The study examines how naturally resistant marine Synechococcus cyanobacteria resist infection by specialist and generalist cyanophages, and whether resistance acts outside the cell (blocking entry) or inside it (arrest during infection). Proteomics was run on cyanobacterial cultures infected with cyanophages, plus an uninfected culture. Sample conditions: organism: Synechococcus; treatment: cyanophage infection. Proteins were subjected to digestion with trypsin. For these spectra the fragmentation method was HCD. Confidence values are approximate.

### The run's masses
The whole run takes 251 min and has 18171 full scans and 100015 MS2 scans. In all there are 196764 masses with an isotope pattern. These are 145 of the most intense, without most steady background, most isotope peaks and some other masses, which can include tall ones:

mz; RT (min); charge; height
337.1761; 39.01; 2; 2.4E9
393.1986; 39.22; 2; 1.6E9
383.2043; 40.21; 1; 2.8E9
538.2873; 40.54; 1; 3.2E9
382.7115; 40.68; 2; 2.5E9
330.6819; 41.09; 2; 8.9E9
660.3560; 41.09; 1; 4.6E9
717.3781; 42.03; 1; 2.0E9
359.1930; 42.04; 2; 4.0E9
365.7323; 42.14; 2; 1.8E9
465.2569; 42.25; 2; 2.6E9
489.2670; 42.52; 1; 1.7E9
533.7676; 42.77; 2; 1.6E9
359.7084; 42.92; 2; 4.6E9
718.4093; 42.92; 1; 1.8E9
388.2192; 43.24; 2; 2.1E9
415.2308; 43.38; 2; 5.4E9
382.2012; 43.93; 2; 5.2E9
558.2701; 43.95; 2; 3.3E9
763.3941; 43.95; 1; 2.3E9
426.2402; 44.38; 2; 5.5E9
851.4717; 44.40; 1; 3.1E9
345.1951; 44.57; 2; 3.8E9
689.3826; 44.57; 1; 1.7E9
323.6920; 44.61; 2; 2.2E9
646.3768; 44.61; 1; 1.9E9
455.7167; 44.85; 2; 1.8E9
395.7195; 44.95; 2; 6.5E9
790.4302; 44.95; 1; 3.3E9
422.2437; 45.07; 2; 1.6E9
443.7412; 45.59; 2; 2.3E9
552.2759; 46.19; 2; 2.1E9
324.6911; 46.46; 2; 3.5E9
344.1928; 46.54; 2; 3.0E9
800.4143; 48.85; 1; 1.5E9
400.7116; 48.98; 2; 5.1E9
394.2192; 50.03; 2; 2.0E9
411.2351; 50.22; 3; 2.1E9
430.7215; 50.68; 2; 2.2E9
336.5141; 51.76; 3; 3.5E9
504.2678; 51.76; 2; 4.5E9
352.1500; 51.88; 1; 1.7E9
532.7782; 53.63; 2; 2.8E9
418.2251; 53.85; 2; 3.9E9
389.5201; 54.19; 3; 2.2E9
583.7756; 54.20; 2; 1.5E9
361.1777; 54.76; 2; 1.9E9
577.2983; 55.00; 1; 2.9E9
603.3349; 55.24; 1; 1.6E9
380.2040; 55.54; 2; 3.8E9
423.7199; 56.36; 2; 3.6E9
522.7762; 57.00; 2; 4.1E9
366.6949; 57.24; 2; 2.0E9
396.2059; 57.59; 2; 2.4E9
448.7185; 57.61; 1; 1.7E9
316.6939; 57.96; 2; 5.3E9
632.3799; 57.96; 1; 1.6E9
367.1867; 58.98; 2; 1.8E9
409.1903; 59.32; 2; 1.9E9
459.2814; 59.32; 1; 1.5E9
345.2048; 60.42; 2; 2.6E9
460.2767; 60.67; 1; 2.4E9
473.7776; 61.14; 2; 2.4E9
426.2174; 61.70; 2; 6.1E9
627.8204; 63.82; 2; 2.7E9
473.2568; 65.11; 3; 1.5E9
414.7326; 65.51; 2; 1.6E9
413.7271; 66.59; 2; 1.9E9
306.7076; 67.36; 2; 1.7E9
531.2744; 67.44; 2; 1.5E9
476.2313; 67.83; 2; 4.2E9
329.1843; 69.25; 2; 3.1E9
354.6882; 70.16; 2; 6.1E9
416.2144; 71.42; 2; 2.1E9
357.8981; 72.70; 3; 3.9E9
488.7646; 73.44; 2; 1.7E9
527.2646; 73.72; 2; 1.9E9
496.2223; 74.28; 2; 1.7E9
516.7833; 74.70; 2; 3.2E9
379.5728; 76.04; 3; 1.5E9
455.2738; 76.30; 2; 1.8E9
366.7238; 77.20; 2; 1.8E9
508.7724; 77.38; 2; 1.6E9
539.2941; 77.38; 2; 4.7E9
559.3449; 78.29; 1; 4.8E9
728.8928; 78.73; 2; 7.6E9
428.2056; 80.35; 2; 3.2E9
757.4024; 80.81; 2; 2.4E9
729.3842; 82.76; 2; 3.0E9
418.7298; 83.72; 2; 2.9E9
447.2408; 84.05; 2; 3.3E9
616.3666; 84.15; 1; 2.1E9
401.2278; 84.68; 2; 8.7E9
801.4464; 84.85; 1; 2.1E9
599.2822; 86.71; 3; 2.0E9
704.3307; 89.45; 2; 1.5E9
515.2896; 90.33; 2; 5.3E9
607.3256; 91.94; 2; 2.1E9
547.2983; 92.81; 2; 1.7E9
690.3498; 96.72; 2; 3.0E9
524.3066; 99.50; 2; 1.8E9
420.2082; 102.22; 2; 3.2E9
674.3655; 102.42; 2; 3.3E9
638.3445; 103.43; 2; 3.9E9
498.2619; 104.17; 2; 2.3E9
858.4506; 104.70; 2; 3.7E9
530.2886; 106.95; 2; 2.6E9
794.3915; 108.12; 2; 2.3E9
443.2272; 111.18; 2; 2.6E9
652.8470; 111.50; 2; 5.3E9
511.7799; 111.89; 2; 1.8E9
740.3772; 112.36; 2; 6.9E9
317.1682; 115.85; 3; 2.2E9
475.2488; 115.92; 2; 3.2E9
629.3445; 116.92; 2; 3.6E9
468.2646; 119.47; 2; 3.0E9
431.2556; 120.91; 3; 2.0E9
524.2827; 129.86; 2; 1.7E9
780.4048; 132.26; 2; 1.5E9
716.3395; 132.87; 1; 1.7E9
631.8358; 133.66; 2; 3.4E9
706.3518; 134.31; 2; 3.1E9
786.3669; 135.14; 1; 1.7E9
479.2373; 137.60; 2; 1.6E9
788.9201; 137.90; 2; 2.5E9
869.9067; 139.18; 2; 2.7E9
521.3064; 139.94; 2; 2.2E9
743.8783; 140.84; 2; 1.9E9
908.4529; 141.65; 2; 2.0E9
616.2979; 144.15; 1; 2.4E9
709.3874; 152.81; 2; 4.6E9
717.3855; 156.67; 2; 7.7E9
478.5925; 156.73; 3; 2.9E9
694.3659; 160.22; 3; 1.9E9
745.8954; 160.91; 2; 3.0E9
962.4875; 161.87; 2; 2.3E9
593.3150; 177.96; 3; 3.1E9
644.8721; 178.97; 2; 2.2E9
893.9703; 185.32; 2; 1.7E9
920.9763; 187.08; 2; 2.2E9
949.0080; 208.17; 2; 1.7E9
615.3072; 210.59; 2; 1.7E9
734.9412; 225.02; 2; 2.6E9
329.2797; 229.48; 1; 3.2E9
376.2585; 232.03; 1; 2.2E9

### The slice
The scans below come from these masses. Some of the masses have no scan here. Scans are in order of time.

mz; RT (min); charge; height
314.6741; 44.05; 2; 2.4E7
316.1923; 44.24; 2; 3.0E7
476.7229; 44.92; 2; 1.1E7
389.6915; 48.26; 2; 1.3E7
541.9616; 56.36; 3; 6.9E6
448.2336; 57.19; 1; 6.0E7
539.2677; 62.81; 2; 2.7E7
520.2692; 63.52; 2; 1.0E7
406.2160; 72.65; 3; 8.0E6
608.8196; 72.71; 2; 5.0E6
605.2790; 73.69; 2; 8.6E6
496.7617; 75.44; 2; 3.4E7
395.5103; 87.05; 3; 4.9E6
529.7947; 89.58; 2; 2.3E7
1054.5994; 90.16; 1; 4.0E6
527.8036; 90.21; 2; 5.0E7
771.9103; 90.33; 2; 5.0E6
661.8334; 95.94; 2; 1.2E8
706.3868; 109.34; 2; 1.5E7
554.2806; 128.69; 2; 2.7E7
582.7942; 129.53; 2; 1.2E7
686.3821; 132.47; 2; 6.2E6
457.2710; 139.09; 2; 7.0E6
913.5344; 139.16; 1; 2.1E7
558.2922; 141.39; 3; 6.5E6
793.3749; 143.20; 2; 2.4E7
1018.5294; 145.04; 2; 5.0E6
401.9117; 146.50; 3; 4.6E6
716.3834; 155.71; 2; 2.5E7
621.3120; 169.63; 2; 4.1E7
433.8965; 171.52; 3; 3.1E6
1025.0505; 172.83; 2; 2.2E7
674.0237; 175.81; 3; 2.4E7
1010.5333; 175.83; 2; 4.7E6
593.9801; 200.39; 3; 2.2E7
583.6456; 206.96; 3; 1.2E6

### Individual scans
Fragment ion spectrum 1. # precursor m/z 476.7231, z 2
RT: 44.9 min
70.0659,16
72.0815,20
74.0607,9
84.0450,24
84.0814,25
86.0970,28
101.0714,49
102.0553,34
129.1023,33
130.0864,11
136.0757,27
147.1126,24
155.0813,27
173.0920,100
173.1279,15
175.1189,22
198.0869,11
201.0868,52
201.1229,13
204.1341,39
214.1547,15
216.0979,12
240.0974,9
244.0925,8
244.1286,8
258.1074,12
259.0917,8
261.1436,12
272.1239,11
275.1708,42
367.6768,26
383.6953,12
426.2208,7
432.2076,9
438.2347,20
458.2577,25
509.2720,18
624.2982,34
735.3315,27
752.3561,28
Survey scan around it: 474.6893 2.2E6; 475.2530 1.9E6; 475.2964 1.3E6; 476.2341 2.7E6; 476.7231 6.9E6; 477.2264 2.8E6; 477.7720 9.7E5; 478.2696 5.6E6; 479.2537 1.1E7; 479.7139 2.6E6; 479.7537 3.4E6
Marked peaks:
  147.1126 y1 +K
  204.1341 y2 +G
  275.1708 y3 +A
  438.2347 y4 +Y
  509.2720 y5 +A
  624.2982 y6 +D
  752.3561 y7 +Q
  201.0868 b2 +AE
  129.1023 y1-H2O
  130.0864 y1-NH3
  735.3315 y7-NH3
  367.6768 y7-H2O²⁺
  173.0920 a2
  216.0979 internal QD-CO
  240.0974 internal EQ-H2O
  244.0925 internal QD
  258.1074 internal EQ
  84.0450 immonium E-H2O
  84.0814 immonium K-NH3
  101.0714 immonium Q
  102.0553 immonium E
  136.0757 immonium Y
Leading candidate: AEQDAYAGK
Match confidence: 0.99

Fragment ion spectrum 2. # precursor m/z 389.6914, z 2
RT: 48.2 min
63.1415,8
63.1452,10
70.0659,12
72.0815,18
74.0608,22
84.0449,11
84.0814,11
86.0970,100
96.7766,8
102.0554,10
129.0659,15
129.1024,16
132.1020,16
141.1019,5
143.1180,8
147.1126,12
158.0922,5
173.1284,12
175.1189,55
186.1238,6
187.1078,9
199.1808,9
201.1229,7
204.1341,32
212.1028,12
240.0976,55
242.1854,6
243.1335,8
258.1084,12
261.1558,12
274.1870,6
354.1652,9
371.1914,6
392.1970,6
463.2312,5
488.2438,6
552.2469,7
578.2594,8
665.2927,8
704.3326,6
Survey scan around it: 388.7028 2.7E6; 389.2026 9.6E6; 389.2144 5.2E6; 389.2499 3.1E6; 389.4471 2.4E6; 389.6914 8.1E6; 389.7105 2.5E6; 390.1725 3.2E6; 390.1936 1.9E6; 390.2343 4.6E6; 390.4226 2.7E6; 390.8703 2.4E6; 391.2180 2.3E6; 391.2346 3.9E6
Marked peaks:
  147.1126 y1 +K
  204.1341 y2 +G
  392.1970 y3 +M[Carbamidomethyl]
  463.2312 y4 +A
  578.2594 y5 +D
  665.2927 y6 +S
  201.1229 b2 +LS
  129.1024 y1-H2O
  186.1238 y2-H2O
  187.1078 y2-NH3
  173.1284 a2
  84.0814 immonium K-NH3
  86.0970 immonium L/I
Leading candidate: LSDAM[Carbamidomethyl]GK
Match confidence: 0.45
Next best: LSDAMGK[Carbamidomethyl], probability 0.30
Localization is not certain.

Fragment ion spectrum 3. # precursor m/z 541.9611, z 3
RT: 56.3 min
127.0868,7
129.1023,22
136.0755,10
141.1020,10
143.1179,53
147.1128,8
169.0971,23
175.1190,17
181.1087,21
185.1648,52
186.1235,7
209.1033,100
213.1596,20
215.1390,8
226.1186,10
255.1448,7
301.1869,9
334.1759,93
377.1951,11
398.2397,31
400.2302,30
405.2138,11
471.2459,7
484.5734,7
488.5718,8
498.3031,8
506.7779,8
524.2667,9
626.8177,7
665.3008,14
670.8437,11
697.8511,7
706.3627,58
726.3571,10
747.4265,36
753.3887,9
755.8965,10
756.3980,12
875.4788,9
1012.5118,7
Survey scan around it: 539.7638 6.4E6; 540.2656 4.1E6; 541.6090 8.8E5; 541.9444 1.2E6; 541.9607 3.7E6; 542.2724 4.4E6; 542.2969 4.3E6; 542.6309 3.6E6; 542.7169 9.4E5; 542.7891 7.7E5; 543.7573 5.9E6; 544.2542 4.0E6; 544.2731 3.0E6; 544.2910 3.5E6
Marked peaks:
  175.1190 y1 +R
  400.2302 y3 +PQ
  747.4265 y6 +PLH
  875.4788 y7 +Q
  506.7779 y8²⁺ +H
  670.8437 y11²⁺ +AQE
  706.3627 y12²⁺ +A
  471.2459 y12³⁺
  755.8965 y13²⁺ +V
  213.1596 b2 +LV
  626.8177 y10-NH3²⁺
  697.8511 y12-NH3²⁺
  185.1648 a2
  756.3980 y13²⁺+i
Leading candidate: LVAAQEHQPLHPQR
Match confidence: 0.99

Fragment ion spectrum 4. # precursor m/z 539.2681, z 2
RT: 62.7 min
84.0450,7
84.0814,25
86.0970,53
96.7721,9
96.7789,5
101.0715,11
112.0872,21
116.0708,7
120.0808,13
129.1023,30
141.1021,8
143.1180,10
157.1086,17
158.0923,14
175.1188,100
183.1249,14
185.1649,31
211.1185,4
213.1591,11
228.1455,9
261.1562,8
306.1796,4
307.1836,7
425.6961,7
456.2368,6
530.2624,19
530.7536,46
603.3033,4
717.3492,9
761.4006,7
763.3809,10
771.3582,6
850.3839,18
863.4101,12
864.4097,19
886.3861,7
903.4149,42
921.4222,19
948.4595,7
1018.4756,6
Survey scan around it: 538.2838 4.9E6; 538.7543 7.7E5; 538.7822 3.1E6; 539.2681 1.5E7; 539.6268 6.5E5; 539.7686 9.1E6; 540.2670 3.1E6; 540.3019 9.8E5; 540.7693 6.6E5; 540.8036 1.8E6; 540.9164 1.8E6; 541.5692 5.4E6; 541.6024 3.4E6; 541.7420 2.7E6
Marked peaks:
  175.1188 y1 +R
  850.3839 y7
  425.6961 y7²⁺
  921.4222 y8 +A
  228.1455 b2 +RA
  456.2368 b4 +PM
  603.3033 b5 +F
  717.3492 b6 +N
  903.4149 b8 +AD
  157.1086 y1-H2O
  158.0923 y1-NH3
  211.1185 b2-NH3
  307.1836 b3-H2O
  771.3582 b7-NH3
  886.3861 b8-NH3
  530.2624 parent-H2O²⁺
  530.7536 parent-NH3²⁺
  112.0872 immonium R-NH3
  120.0808 immonium F
Leading candidate: RAPMFNADR
Match confidence: 0.99

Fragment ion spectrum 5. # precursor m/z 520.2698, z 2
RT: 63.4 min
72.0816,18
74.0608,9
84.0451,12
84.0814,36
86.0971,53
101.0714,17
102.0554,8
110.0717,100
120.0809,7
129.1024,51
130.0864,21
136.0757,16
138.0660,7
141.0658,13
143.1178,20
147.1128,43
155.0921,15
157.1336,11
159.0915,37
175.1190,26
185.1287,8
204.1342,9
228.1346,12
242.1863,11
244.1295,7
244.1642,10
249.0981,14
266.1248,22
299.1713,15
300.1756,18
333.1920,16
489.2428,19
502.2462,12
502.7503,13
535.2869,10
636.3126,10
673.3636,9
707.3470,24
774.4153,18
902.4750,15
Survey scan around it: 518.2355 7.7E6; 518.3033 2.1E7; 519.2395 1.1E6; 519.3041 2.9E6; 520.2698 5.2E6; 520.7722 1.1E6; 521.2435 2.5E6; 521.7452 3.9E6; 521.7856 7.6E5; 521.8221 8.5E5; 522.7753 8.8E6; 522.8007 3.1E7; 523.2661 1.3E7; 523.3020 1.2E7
Marked peaks:
  147.1128 y1 +K
  333.1920 y2 +W
  774.4153 y6
  902.4750 y7 +Q
  266.1248 b2 +HQ
  636.3126 b5 +LEQ
  707.3470 b6 +A
  129.1024 y1-H2O
  130.0864 y1-NH3
  249.0981 b2-NH3
  84.0451 immonium E-H2O
  84.0814 immonium K-NH3
  86.0971 immonium L/I
  101.0714 immonium Q
  102.0554 immonium E
  110.0717 immonium H
  159.0915 immonium W
Leading candidate: HQLEQAWK
Match confidence: 0.99

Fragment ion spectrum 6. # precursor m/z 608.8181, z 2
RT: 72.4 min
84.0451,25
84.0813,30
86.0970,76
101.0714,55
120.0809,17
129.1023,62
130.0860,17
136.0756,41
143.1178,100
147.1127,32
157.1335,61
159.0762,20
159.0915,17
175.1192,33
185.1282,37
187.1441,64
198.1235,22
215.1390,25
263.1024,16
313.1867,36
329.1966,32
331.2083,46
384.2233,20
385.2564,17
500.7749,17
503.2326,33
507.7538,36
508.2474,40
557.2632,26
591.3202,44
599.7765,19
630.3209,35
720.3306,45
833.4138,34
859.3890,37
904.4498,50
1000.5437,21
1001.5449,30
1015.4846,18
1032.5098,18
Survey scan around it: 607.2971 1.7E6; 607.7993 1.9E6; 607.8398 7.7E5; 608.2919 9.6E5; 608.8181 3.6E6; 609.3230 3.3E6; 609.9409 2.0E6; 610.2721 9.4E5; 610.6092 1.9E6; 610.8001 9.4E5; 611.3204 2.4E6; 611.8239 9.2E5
Marked peaks:
  147.1127 y1 +K
  557.2632 y5
  720.3306 y6 +Y
  833.4138 y7 +L
  904.4498 y8 +A
  1032.5098 y9 +Q
  185.1282 b2 +AL
  313.1867 b3 +Q
  384.2233 b4 +A
  129.1023 y1-H2O
  130.0860 y1-NH3
  1015.4846 y9-NH3
  507.7538 y9-H2O²⁺
  508.2474 y9-NH3²⁺
  157.1335 a2
  84.0451 immonium E-H2O
  84.0813 immonium K-NH3
  86.0970 immonium L/I
  101.0714 immonium Q
  136.0756 immonium Y
Leading candidate: ALQALYGHSEK
Match confidence: 0.99

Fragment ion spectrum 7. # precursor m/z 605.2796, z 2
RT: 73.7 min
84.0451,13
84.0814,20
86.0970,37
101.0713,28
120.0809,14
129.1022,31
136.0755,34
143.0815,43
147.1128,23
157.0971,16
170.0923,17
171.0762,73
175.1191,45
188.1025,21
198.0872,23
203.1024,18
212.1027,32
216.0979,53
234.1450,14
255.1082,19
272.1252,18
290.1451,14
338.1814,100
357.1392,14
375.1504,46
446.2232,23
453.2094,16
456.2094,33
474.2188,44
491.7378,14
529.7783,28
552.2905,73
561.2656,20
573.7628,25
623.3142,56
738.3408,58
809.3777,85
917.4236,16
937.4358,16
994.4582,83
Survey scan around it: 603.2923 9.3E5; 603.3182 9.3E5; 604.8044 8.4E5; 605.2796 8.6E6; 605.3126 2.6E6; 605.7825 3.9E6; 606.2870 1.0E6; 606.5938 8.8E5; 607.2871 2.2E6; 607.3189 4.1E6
Marked peaks:
  175.1191 y1 +R
  338.1814 y2 +Y
  453.2094 y3 +D
  623.3142 y5 +GL
  738.3408 y6 +D
  809.3777 y7 +A
  937.4358 y8 +Q
  994.4582 y9 +G
  216.0979 b2 +[Carbamidomethyl]-GT
  198.0872 b2-H2O
  255.1082 b3-H2O
  188.1025 a2
  84.0451 immonium Q-NH3
  86.0970 immonium L/I
  101.0713 immonium Q
  136.0755 immonium Y
Leading candidate: [Carbamidomethyl]-GTGQADGLDYR
Match confidence: 0.65

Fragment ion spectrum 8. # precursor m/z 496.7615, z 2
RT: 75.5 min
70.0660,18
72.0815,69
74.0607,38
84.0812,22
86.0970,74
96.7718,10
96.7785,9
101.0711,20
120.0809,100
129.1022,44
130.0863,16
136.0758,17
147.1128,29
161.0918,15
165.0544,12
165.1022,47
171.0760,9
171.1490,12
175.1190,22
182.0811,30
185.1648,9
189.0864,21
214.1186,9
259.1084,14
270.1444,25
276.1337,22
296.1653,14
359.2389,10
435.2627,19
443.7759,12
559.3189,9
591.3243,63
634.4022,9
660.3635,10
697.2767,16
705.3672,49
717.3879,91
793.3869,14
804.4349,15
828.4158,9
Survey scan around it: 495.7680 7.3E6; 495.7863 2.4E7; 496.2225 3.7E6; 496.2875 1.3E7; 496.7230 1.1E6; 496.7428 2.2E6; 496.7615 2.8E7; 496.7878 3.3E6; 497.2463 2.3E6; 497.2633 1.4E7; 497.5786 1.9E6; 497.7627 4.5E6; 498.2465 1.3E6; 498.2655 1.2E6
Marked peaks:
  175.1190 y1 +R
  359.2389 y3 +AL
  559.3189 y5 +AE
  660.3635 y6 +T
  717.3879 y7 +G
  276.1337 b2 +FQ
  828.4158 y8-NH3
  259.1084 b2-NH3
  74.0607 immonium T
  86.0970 immonium L/I
  101.0711 immonium Q
  120.0809 immonium F
Leading candidate: FQGTAEALR
Match confidence: 0.99

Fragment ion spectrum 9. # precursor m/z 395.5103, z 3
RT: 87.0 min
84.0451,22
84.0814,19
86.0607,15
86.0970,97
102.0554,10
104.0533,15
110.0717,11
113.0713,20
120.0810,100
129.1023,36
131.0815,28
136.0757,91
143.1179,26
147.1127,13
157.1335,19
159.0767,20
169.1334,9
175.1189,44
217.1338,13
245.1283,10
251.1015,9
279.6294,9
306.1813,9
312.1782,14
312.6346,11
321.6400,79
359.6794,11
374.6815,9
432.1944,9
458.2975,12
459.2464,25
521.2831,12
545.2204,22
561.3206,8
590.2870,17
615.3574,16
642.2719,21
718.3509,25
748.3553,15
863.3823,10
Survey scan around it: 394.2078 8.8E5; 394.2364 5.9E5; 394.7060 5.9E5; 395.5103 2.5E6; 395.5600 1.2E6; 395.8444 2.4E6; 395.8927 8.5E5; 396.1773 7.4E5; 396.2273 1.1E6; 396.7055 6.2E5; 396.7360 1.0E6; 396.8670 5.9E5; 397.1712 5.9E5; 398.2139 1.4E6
Marked peaks:
  175.1189 y1 +R
  312.1782 y2 +H
  459.2464 y3 +F
  590.2870 y4 +M
  748.3553 y6 +GT
  374.6815 y6²⁺
  863.3823 y7 +D
  432.1944 y7²⁺
  159.0767 b2 +GT
  131.0815 a2
  104.0533 immonium M
  110.0717 immonium H
  120.0810 immonium F
  136.0757 immonium Y
Leading candidate: GTYDGTMFHR
Match confidence: 0.99

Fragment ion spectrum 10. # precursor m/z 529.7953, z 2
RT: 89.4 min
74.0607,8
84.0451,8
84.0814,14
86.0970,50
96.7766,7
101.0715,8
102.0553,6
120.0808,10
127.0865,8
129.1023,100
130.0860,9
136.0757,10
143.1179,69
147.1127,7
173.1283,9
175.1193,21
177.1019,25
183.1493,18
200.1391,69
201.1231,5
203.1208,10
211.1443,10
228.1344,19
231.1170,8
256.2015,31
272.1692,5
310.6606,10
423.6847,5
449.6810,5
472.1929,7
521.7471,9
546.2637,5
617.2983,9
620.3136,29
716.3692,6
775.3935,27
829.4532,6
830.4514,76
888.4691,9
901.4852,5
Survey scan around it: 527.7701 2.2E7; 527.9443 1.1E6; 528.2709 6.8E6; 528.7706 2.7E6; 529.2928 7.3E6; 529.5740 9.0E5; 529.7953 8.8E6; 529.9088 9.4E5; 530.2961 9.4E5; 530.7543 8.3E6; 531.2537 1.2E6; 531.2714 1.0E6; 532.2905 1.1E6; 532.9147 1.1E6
Marked peaks:
  147.1127 y1 +K
  775.3935 y8
  888.4691 y9 +L
  129.1023 y1-H2O
  130.0860 y1-NH3
  200.1391 y2-H2O
  201.1231 y2-NH3
  143.1179 a1
  256.2015 a2
  74.0607 immonium T
  84.0814 immonium K-NH3
  86.0970 immonium L/I
Leading candidate: [Carbamidomethyl]-ILGNGDLTAK
Match confidence: 0.40

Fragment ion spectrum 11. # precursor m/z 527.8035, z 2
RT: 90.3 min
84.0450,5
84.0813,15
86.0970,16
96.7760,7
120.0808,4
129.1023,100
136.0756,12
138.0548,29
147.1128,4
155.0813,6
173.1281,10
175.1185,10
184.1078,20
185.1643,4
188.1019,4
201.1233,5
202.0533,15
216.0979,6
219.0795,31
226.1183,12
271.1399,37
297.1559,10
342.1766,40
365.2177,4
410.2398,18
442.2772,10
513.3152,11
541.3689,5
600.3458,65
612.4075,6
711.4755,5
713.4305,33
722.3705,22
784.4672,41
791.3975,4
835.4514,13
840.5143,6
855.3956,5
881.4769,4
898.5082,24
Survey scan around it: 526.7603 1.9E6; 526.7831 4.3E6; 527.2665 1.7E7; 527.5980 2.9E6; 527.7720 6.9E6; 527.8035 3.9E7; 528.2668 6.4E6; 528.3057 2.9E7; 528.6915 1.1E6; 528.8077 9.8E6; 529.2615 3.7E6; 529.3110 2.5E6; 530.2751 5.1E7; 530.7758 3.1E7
Marked peaks:
  175.1185 y1 +R
  442.2772 y4 +GPI
  513.3152 y5 +A
  600.3458 y6 +S
  713.4305 y7 +I
  784.4672 y8 +A
  898.5082 y9 +N
  271.1399 b2 +[Carbamidomethyl]-VN
  342.1766 b3 +A
  881.4769 y9-NH3
  129.1023 a1
  155.0813 internal GP
  173.1281 internal IS-CO
  201.1233 internal IS
  216.0979 internal SAG
  226.1183 internal AGP
  86.0970 immonium L/I
Leading candidate: [Carbamidomethyl]-VNAISAGPIR
Match confidence: 0.85

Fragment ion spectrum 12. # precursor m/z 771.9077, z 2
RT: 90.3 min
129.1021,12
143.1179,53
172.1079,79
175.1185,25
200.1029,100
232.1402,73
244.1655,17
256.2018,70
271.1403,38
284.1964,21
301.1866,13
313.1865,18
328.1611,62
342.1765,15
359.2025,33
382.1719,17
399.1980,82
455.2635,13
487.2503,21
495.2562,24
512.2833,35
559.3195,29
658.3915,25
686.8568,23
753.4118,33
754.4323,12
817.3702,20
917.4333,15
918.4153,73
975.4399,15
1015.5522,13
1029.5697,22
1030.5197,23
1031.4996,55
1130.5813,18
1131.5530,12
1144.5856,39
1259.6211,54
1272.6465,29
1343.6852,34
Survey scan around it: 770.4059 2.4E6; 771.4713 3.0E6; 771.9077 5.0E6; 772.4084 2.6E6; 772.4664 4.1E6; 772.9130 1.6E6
Marked peaks:
  175.1185 y1 +R
  359.2025 y3 +SP
  559.3195 y5 +TV
  658.3915 y6 +V
  1015.5522 y9 +DNK
  1130.5813 y10 +D
  1259.6211 y11 +E
  686.8568 y12²⁺ +L
  284.1964 b2 +[Carbamidomethyl]-LL
  342.1765 y3-NH3
  143.1179 a1
  256.2018 a2
Leading candidate: [Carbamidomethyl]-LLEDDNKVTVSPR
Match confidence: 0.80

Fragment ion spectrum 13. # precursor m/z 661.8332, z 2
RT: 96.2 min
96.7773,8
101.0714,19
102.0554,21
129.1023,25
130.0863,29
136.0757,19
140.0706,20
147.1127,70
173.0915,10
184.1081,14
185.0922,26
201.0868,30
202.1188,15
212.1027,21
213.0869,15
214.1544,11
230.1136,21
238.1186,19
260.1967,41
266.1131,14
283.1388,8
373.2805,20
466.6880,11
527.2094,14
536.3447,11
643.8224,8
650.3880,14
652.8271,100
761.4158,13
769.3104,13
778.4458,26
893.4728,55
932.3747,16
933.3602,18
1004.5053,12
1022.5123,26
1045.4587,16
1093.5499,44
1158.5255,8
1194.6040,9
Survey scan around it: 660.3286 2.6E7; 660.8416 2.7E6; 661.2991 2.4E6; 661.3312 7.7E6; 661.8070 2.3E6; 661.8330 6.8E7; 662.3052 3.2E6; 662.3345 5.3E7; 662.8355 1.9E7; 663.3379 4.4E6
Marked peaks:
  147.1127 y1 +K
  260.1967 y2 +I
  373.2805 y3 +L
  536.3447 y4 +Y
  650.3880 y5 +N
  778.4458 y6 +Q
  893.4728 y7 +D
  1022.5123 y8 +E
  1093.5499 y9 +A
  1194.6040 y10 +T
  230.1136 b2 +QT
  129.1023 y1-H2O
  130.0863 y1-NH3
  761.4158 y6-NH3
  1004.5053 y8-H2O
  212.1027 b2-H2O
  213.0869 b2-NH3
  283.1388 b3-H2O
  527.2094 b5-H2O
  769.3104 b7-H2O
  932.3747 b8-H2O
  933.3602 b8-NH3
  1045.4587 b9-H2O
  101.0714 a1
  202.1188 a2
  652.8271 parent-H2O²⁺
  173.0915 internal TA
  201.0868 internal AE
  102.0554 immonium E
  136.0757 immonium Y
Leading candidate: QTAEDQNYLIK
Match confidence: 0.99

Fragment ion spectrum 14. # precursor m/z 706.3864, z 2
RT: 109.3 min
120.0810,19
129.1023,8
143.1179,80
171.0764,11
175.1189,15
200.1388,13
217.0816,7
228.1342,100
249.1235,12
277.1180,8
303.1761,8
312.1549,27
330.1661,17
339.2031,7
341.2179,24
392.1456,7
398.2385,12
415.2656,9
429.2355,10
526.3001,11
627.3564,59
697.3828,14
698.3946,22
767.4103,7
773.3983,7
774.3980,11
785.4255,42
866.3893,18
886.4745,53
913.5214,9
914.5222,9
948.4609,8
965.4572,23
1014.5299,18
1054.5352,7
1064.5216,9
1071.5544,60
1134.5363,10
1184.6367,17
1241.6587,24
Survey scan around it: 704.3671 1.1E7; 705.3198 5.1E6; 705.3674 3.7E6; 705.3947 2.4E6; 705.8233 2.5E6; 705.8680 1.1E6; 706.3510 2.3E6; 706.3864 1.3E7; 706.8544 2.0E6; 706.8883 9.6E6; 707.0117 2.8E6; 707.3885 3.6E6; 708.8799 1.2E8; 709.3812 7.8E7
Marked peaks:
  175.1189 y1 +R
  303.1761 y2 +Q
  698.3946 y6
  886.4745 y8 +TS
  1014.5299 y9 +Q
  1071.5544 y10 +G
  1184.6367 y11 +L
  1241.6587 y12 +G
  228.1342 b2 +[Carbamidomethyl]-IG
  341.2179 b3 +L
  398.2385 b4 +G
  526.3001 b5 +Q
  1054.5352 y10-NH3
  767.4103 b8-H2O
  143.1179 a1
  200.1388 a2
  697.3828 parent-H2O²⁺
Leading candidate: [Carbamidomethyl]-IGLGQTSAPNLQR
Match confidence: 0.85

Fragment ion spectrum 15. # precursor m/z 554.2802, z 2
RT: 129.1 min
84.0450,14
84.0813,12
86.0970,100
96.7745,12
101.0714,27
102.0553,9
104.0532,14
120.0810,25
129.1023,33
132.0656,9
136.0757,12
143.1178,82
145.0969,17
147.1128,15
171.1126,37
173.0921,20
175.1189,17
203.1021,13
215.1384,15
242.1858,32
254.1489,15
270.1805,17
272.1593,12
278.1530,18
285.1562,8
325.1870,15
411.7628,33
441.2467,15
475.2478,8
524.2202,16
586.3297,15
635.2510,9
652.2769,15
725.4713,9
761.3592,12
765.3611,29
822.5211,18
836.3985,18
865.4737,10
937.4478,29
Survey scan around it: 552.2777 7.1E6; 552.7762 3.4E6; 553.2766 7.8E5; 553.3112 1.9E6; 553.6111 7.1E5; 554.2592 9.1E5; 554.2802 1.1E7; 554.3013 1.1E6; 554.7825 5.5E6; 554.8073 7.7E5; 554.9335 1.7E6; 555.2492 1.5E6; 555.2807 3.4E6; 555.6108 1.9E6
Marked peaks:
  147.1128 y1 +K
  278.1530 y2 +M
  524.2202 y4 +MD
  652.2769 y5 +Q
  765.3611 y6 +L
  836.3985 y7 +A
  937.4478 y8 +T
  171.1126 b2 +GI
  272.1593 b3 +T
  129.1023 y1-H2O
  635.2510 y5-NH3
  254.1489 b3-H2O
  325.1870 b4-H2O
  143.1178 a2
  145.0969 internal TA-CO
  173.0921 internal TA
  215.1384 internal IT
  84.0450 immonium Q-NH3
  84.0813 immonium K-NH3
  86.0970 immonium L/I
  101.0714 immonium Q
  104.0532 immonium M
Leading candidate: GITALQMDMK
Match confidence: 0.99

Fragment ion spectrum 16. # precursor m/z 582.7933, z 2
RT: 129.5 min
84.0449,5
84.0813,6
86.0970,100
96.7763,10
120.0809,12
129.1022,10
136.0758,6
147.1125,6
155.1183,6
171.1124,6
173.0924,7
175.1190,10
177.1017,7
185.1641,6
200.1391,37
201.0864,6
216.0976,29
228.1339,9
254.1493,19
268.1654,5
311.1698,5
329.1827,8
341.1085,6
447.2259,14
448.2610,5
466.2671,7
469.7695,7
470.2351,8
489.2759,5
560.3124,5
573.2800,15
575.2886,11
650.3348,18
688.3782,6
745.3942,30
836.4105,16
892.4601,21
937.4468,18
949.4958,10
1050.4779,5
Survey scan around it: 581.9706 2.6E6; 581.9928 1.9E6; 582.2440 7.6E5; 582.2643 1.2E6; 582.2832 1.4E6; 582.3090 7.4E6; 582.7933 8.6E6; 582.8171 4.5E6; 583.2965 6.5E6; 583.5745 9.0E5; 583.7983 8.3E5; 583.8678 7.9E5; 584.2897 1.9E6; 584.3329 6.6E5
Marked peaks:
  147.1125 y1 +K
  937.4468 y8
  228.1339 b2 +[Carbamidomethyl]-GI
  329.1827 b3 +T
  129.1022 y1-H2O
  311.1698 b3-H2O
  200.1391 a2
  84.0449 immonium Q-NH3
  84.0813 immonium K-NH3
  86.0970 immonium L/I
Leading candidate: [Carbamidomethyl]-GITALQMDMK
Match confidence: 0.35
Next best: TNLWSSELSK, probability 0.10
The evidence is split between these peptides.

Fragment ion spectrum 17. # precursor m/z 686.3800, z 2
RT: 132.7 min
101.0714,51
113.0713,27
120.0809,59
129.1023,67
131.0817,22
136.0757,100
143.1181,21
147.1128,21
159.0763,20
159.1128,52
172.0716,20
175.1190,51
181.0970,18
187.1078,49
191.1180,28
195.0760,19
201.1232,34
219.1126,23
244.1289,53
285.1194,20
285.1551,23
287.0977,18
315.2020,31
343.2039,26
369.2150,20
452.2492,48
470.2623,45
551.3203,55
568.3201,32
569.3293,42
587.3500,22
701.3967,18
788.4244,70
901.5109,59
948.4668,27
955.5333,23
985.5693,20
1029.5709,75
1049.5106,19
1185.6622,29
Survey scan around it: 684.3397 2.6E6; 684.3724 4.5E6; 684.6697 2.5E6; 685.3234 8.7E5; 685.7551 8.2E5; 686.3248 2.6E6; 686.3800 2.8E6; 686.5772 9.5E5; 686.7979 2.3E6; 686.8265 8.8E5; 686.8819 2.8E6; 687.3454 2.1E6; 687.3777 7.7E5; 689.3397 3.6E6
Marked peaks:
  175.1190 y1 +R
  587.3500 y5
  701.3967 y6 +N
  788.4244 y7 +S
  901.5109 y8 +L
  1029.5709 y9 +Q
  1185.6622 y11 +GV
  187.1078 b2 +SV
  244.1289 b3 +G
  159.1128 a2
  285.1551 internal GVQ
  101.0714 immonium Q
Leading candidate: SVGVQLSNGELIR
Match confidence: 0.90

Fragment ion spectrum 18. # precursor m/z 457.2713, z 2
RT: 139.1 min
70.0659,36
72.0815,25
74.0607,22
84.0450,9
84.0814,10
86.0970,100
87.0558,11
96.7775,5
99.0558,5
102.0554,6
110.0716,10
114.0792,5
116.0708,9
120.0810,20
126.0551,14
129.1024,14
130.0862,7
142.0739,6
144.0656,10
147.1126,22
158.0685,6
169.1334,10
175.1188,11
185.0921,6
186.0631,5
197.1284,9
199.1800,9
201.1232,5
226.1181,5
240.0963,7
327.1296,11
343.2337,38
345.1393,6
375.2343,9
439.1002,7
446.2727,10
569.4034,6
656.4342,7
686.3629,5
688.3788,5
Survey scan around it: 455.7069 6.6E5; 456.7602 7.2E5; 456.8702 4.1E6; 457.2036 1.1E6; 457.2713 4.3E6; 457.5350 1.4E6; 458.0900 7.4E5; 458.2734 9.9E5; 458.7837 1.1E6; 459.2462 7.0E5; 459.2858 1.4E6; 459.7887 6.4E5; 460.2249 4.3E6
Marked peaks:
  147.1126 y1 +K
  343.2337 y3 +PV
  569.4034 y5 +LL
  656.4342 y6 +S
  144.0656 b1 +[Acetyl]-T
  345.1393 b3 +NS
  129.1024 y1-H2O
  130.0862 y1-NH3
  240.0963 b2-H2O
  327.1296 b3-H2O
  116.0708 a1
  169.1334 internal PV-CO
  197.1284 internal PV
  201.1232 internal SL
  70.0659 immonium P
  72.0815 immonium V
  74.0607 immonium T
  84.0814 immonium K-NH3
  86.0970 immonium L/I
  87.0558 immonium N
Leading candidate: [Acetyl]-TNSLLPVK
Match confidence: 0.99

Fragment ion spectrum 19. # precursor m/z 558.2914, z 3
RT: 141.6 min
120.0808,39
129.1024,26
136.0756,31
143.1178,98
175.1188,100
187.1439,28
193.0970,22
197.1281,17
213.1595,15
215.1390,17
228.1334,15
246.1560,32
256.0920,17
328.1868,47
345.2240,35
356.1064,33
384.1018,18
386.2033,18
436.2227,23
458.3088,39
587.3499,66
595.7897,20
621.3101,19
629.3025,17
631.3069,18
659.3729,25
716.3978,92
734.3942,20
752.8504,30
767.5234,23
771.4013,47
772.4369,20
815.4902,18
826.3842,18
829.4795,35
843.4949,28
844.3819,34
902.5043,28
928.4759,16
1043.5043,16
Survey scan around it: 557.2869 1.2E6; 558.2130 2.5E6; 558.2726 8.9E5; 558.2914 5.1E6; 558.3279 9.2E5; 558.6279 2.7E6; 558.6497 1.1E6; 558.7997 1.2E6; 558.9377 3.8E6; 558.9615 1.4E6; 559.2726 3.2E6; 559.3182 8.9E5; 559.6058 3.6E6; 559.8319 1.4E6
Marked peaks:
  175.1188 y1 +R
  246.1560 y2 +A
  345.2240 y3 +V
  458.3088 y4 +L
  587.3499 y5 +E
  716.3978 y6 +E
  829.4795 y7 +I
  629.3025 b5
  826.3842 b7-H2O
  213.1595 internal LV
  136.0756 immonium Y
Leading candidate: LSHYQSQIEELVAR
Match confidence: 0.99

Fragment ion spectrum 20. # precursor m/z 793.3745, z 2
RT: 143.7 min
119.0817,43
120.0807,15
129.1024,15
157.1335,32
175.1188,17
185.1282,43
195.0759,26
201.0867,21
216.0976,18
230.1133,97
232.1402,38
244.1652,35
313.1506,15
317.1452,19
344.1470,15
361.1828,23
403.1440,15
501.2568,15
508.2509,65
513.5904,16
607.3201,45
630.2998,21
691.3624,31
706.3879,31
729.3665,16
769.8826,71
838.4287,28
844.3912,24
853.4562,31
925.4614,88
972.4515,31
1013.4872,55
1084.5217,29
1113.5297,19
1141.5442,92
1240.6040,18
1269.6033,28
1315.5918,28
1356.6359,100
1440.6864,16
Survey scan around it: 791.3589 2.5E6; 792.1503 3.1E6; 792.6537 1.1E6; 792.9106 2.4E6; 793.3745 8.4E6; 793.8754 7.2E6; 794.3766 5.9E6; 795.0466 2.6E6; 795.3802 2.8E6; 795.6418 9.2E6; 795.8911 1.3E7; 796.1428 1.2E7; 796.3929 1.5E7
Marked peaks:
  175.1188 y1 +R
  232.1402 y2 +G
  361.1828 y3 +E
  508.2509 y4 +F
  607.3201 y5 +V
  706.3879 y6 +V
  853.4562 y7 +F
  1013.4872 y8 +C[Carbamidomethyl]
  1084.5217 y9 +A
  1141.5442 y10 +G
  1269.6033 y11 +Q
  1356.6359 y12 +S
  230.1133 b2 +TQ
  317.1452 b3 +S
  216.0976 internal QS
  120.0807 immonium F
Leading candidate: TQSQGAC[Carbamidomethyl]FVVFEGR
Match confidence: 0.99

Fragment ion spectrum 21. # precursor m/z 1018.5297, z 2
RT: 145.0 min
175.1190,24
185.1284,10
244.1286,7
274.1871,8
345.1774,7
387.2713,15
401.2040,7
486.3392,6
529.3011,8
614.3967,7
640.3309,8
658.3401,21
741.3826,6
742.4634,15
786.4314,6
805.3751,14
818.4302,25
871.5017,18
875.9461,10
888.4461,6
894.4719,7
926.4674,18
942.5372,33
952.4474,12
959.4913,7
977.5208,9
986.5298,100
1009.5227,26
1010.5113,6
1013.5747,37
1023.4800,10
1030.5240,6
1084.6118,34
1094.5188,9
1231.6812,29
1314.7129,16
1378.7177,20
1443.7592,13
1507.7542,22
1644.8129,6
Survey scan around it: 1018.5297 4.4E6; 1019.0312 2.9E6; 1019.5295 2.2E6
Marked peaks:
  175.1190 y1 +R
  274.1871 y2 +V
  387.2713 y3 +L
  486.3392 y4 +V
  614.3967 y5 +Q
  742.4634 y6 +Q
  871.5017 y7 +E
  942.5372 y8 +A
  1013.5747 y9 +A
  1084.6118 y10 +A
  1231.6812 y11 +F
  1378.7177 y12 +M[Oxidation]
  1507.7542 y13 +E
  818.4302 y14²⁺ +K
  875.9461 y15²⁺ +D
  926.4674 y16²⁺ +T
  185.1284 b2 +AL
  401.2040 b4 +TD
  529.3011 b5 +K
  658.3401 b6 +E
  805.3751 b7 +M[Oxidation]
  952.4474 b8 +F
  1023.4800 b9 +A
  1094.5188 b10 +A
  1314.7129 y12-CH4SO
  1443.7592 y13-CH4SO
  786.4314 y14-CH4SO²⁺
  894.4719 y16-CH4SO²⁺
  640.3309 b6-H2O
  741.3826 b7-CH4SO
  888.4461 b8-CH4SO
  1030.5240 b10-CH4SO
  986.5298 parent-CH4SO²⁺
  1009.5227 parent-H2O²⁺
  244.1286 internal DK
  345.1774 internal TDK
Leading candidate: ALTDKEM[Oxidation]FAAAEQQVLVR
Match confidence: 0.99

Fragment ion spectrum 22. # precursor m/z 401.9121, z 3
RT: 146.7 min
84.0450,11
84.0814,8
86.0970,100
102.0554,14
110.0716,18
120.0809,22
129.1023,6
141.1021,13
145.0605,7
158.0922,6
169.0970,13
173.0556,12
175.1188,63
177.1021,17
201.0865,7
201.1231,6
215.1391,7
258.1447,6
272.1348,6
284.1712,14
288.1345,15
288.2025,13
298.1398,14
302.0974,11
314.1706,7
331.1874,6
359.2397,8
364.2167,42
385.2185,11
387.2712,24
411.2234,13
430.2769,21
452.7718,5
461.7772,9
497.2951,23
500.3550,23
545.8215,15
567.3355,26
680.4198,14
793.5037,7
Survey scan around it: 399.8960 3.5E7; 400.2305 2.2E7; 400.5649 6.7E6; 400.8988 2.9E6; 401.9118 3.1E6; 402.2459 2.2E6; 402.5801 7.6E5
Marked peaks:
  175.1188 y1 +R
  359.2397 y3 +LA
  430.2769 y4 +A
  567.3355 y5 +H
  284.1712 y5²⁺
  680.4198 y6 +I
  793.5037 y7 +L
  461.7772 y8²⁺ +E
  497.2951 y9²⁺ +A
  545.8215 y10²⁺ +P
  364.2167 y10³⁺
  411.2234 b4
  158.0922 y1-NH3
  452.7718 y8-H2O²⁺
  141.1021 internal PA-CO
  169.0970 internal PA
  201.0865 internal AE
  298.1398 internal PAE
  314.1706 internal AEL
  84.0450 immonium E-H2O
  86.0970 immonium L/I
  102.0554 immonium E
  110.0716 immonium H
Leading candidate: IPAELIHALAR
Match confidence: 0.99

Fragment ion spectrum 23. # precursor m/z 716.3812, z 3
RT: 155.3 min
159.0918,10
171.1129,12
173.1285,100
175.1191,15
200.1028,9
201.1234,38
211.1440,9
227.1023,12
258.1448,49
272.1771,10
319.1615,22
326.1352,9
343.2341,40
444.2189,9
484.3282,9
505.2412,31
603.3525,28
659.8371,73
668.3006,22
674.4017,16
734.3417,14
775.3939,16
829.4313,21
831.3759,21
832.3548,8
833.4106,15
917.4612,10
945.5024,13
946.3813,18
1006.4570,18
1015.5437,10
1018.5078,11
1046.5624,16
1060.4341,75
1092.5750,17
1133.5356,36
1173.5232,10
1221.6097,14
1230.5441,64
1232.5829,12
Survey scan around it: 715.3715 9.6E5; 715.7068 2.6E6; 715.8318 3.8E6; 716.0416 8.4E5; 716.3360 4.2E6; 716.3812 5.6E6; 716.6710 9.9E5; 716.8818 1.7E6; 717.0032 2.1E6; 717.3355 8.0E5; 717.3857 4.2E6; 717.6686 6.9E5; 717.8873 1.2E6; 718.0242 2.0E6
Marked peaks:
  175.1191 y1 +R
  775.3939 y6
  1018.5078 y9 +GSV
  227.1023 b2-NH3
Leading candidate: DKGLLVSVEANGSVEEITQR as its M+3 isotope
Match confidence: 0.30
Next best: DKGLLVSVEAN[Deamidated]GSVEEITQR as its M+2 isotope, probability 0.30
The extra dalton could be deamidation or an isotope peak.

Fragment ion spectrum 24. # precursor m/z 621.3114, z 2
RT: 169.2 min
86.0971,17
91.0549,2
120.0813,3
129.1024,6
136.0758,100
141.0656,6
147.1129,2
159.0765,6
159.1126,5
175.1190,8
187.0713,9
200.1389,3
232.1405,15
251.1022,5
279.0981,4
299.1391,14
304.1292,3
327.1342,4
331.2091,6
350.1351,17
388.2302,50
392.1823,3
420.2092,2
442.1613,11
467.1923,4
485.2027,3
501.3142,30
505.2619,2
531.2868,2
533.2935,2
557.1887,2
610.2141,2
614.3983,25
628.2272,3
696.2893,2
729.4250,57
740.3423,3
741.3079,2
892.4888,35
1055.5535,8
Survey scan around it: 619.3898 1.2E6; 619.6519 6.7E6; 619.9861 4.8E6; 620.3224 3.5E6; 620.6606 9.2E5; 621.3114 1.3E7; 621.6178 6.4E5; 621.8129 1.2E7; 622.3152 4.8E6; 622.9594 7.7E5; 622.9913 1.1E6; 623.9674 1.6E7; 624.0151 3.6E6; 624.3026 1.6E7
Marked peaks:
  175.1190 y1 +R
  232.1405 y2 +G
  331.2091 y3 +V
  388.2302 y4 +G
  501.3142 y5 +L
  614.3983 y6 +L
  729.4250 y7 +D
  892.4888 y8 +Y
  1055.5535 y9 +Y
  187.0713 b2 +AD
  350.1351 b3 +Y
  628.2272 b5 +YD
  741.3079 b6 +L
  610.2141 b5-H2O
  159.0765 a2
  251.1022 internal DY-CO
  279.0981 internal DY
  299.1391 internal YY-CO
  327.1342 internal YY
  392.1823 internal YDL
  442.1613 internal DYY
  505.2619 internal YDLL
  557.1887 internal DYYD
  86.0971 immonium L/I
  136.0758 immonium Y
Leading candidate: ADYYDLLGVGR
Match confidence: 0.99

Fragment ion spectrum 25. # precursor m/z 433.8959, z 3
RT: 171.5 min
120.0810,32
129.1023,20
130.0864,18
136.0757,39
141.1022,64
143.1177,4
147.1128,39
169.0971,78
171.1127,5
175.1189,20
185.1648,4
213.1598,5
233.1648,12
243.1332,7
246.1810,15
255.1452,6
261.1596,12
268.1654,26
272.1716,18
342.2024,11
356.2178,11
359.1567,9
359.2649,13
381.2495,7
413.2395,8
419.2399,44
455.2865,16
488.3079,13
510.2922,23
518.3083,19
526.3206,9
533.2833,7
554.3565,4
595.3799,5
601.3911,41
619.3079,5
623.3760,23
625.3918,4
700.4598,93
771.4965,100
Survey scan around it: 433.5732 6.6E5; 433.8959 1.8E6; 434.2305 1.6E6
Marked peaks:
  175.1189 y1 +R
  272.1716 y2 +P
  419.2399 y3 +F
  518.3083 y4 +V
  261.1596 b2 +FL
  619.3079 b6
  255.1452 y2-NH3
  233.1648 a2
  359.1567 internal VGSD
  120.0810 immonium F
  136.0757 immonium Y
Leading candidate: FLVGSDYVFPR
Match confidence: 0.99

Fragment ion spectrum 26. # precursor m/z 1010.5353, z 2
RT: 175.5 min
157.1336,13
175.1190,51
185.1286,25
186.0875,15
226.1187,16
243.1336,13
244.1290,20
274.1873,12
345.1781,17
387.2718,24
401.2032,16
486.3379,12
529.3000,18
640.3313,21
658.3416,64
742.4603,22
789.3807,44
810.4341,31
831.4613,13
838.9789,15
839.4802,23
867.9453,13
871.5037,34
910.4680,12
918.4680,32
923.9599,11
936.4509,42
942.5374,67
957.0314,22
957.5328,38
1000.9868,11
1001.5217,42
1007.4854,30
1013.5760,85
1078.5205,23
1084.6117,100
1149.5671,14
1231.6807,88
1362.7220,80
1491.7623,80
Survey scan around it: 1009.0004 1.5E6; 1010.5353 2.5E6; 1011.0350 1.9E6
Compared with scan 21, the neutral mass is about 15.99 Da lighter. Recurring here: that scan's y3, y4, y6, y7, y8, y9, y10 and y11. Shifted by that mass: scan 21's b7 to 789.3807, b8 to 936.4509, b9 to 1007.4854, b10 to 1078.5205, y12 to 1362.7220.
Marked peaks:
  175.1190 y1 +R
  274.1873 y2 +V
  387.2718 y3 +L
  486.3379 y4 +V
  742.4603 y6 +QQ
  871.5037 y7 +E
  942.5374 y8 +A
  1013.5760 y9 +A
  1084.6117 y10 +A
  1231.6807 y11 +F
  1362.7220 y12 +M
  1491.7623 y13 +E
  810.4341 y14²⁺ +K
  867.9453 y15²⁺ +D
  918.4680 y16²⁺ +T
  185.1286 b2 +AL
  401.2032 b4 +TD
  529.3000 b5 +K
  658.3416 b6 +E
  789.3807 b7 +M
  936.4509 b8 +F
  1007.4854 b9 +A
  1078.5205 b10 +A
  1149.5671 b11 +A
  640.3313 b6-H2O
  157.1336 a2
  1001.5217 parent-H2O²⁺
  244.1290 internal DK
  345.1781 internal TDK
Leading candidate: ALTDKEMFAAAEQQVLVR
Match confidence: 0.99

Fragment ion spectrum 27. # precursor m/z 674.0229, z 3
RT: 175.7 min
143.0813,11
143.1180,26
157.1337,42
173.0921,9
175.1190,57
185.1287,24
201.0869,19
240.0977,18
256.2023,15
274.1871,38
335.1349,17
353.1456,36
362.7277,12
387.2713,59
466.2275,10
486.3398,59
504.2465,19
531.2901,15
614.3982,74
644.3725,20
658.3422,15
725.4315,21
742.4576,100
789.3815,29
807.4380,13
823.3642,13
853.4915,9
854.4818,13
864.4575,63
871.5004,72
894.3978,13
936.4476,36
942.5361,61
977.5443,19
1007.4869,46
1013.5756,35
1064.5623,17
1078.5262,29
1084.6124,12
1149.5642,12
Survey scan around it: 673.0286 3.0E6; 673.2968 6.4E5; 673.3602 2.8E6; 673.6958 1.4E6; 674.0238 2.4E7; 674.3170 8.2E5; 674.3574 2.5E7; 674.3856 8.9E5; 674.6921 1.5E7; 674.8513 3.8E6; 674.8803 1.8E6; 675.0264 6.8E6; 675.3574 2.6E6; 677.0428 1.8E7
Same neutral mass as scan 26, at another charge and at about the same time. The peaks in common include scan 26's y2, y3, y4, y6, y7, y8, y9 and y10.
Marked peaks:
  175.1190 y1 +R
  274.1871 y2 +V
  387.2713 y3 +L
  486.3398 y4 +V
  614.3982 y5 +Q
  742.4576 y6 +Q
  871.5004 y7 +E
  942.5361 y8 +A
  1013.5756 y9 +A
  1084.6124 y10 +A
  185.1287 b2 +AL
  658.3422 b6
  789.3815 b7 +M
  936.4476 b8 +F
  1007.4869 b9 +A
  504.2465 b9²⁺
  1078.5262 b10 +A
  1149.5642 b11 +A
  725.4315 y6-NH3
  853.4915 y7-H2O
  157.1337 a2
  143.0813 internal AA
  173.0921 internal AE-CO
  201.0869 internal AE
Leading candidate: ALTDKEMFAAAEQQVLVR
Match confidence: 0.99

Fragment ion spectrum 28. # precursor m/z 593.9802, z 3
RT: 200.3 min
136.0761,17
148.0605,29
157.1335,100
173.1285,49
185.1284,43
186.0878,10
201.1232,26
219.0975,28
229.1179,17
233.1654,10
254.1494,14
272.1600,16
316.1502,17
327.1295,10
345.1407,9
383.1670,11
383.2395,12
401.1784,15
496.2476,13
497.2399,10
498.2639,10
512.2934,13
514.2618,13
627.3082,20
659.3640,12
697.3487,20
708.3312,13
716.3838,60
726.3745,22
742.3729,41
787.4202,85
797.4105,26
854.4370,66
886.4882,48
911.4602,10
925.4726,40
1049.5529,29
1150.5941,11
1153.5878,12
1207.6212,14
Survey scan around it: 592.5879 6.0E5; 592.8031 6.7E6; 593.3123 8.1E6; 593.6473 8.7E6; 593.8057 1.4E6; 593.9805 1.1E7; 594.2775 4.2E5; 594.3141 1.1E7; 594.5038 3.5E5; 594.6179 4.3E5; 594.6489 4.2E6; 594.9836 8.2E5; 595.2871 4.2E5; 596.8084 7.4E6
Marked peaks:
  383.2395 y3 +HVK
  498.2639 y4 +D
  627.3082 y5 +E
  726.3745 y6 +V
  797.4105 y7 +A
  854.4370 y8 +G
  925.4726 y9 +A
  1153.5878 y11 +DI
  186.0878 b2 +[Carbamidomethyl]-AG
  401.1784 b4 +NT
  514.2618 b5 +L
  742.3729 b7 +LD
  383.1670 b4-H2O
  496.2476 b5-H2O
  497.2399 b5-NH3
Leading candidate: [Carbamidomethyl]-AGNTLLDIAGAVEDHVK
Match confidence: 0.70

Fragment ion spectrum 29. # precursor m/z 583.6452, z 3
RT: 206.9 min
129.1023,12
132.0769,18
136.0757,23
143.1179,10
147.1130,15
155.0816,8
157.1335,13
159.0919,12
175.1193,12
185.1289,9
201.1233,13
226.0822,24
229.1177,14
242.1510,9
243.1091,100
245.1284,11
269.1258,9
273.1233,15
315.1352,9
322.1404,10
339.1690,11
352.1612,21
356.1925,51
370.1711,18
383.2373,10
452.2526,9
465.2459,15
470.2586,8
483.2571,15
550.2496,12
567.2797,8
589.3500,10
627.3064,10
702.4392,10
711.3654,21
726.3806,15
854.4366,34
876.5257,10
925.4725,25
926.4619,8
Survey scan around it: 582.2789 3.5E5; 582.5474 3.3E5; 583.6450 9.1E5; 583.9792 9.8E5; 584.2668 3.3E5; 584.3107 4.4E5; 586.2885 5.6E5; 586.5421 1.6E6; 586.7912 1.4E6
Marked peaks:
  147.1130 y1 +K
  383.2373 y3 +HV
  627.3064 y5 +ED
  726.3806 y6 +V
  854.4366 y8 +GA
  925.4725 y9 +A
  155.0816 b2 +[Delta:H(2)C(2)]-AG
  269.1258 b3 +N
  370.1711 b4 +T
  483.2571 b5 +L
  711.3654 b7 +LD
  129.1023 y1-H2O
  352.1612 b4-H2O
  465.2459 b5-H2O
  242.1510 internal IAG
Leading candidate: [Delta:H(2)C(2)]-AGNTLLDIAGAVEDHVK
Match confidence: 0.90

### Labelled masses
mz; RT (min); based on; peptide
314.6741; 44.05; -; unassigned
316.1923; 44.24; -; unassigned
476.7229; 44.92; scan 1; AEQDAYAGK
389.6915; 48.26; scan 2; LSDAM[Carbamidomethyl]GK (only a guess)
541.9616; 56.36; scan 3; LVAAQEHQPLHPQR
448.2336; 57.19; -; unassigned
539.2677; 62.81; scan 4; RAPMFNADR
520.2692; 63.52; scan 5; HQLEQAWK
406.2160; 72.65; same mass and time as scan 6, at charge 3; ALQALYGHSEK
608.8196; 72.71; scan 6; ALQALYGHSEK
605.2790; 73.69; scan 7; [Carbamidomethyl]-GTGQADGLDYR (uncertain)
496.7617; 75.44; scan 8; FQGTAEALR
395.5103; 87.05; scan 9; GTYDGTMFHR
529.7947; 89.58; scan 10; [Carbamidomethyl]-ILGNGDLTAK (only a guess)
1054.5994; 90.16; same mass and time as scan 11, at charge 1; [Carbamidomethyl]-VNAISAGPIR
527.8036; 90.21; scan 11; [Carbamidomethyl]-VNAISAGPIR
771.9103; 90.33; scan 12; [Carbamidomethyl]-LLEDDNKVTVSPR (uncertain)
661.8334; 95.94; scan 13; QTAEDQNYLIK
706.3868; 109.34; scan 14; [Carbamidomethyl]-IGLGQTSAPNLQR
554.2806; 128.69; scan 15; GITALQMDMK
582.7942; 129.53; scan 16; [Carbamidomethyl]-GITALQMDMK (only a guess)
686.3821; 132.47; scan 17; SVGVQLSNGELIR
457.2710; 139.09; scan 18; [Acetyl]-TNSLLPVK
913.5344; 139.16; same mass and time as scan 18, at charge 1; [Acetyl]-TNSLLPVK
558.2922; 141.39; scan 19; LSHYQSQIEELVAR
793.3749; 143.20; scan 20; TQSQGAC[Carbamidomethyl]FVVFEGR
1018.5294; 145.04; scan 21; ALTDKEM[Oxidation]FAAAEQQVLVR
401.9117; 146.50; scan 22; IPAELIHALAR
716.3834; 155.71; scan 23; DKGLLVSVEANGSVEEITQR as its M+3 isotope (only a guess)
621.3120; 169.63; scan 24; ADYYDLLGVGR
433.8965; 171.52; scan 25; FLVGSDYVFPR
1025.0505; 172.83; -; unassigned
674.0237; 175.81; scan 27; ALTDKEMFAAAEQQVLVR
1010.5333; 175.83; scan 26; ALTDKEMFAAAEQQVLVR
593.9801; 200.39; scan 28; [Carbamidomethyl]-AGNTLLDIAGAVEDHVK (uncertain)
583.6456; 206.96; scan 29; [Delta:H(2)C(2)]-AGNTLLDIAGAVEDHVK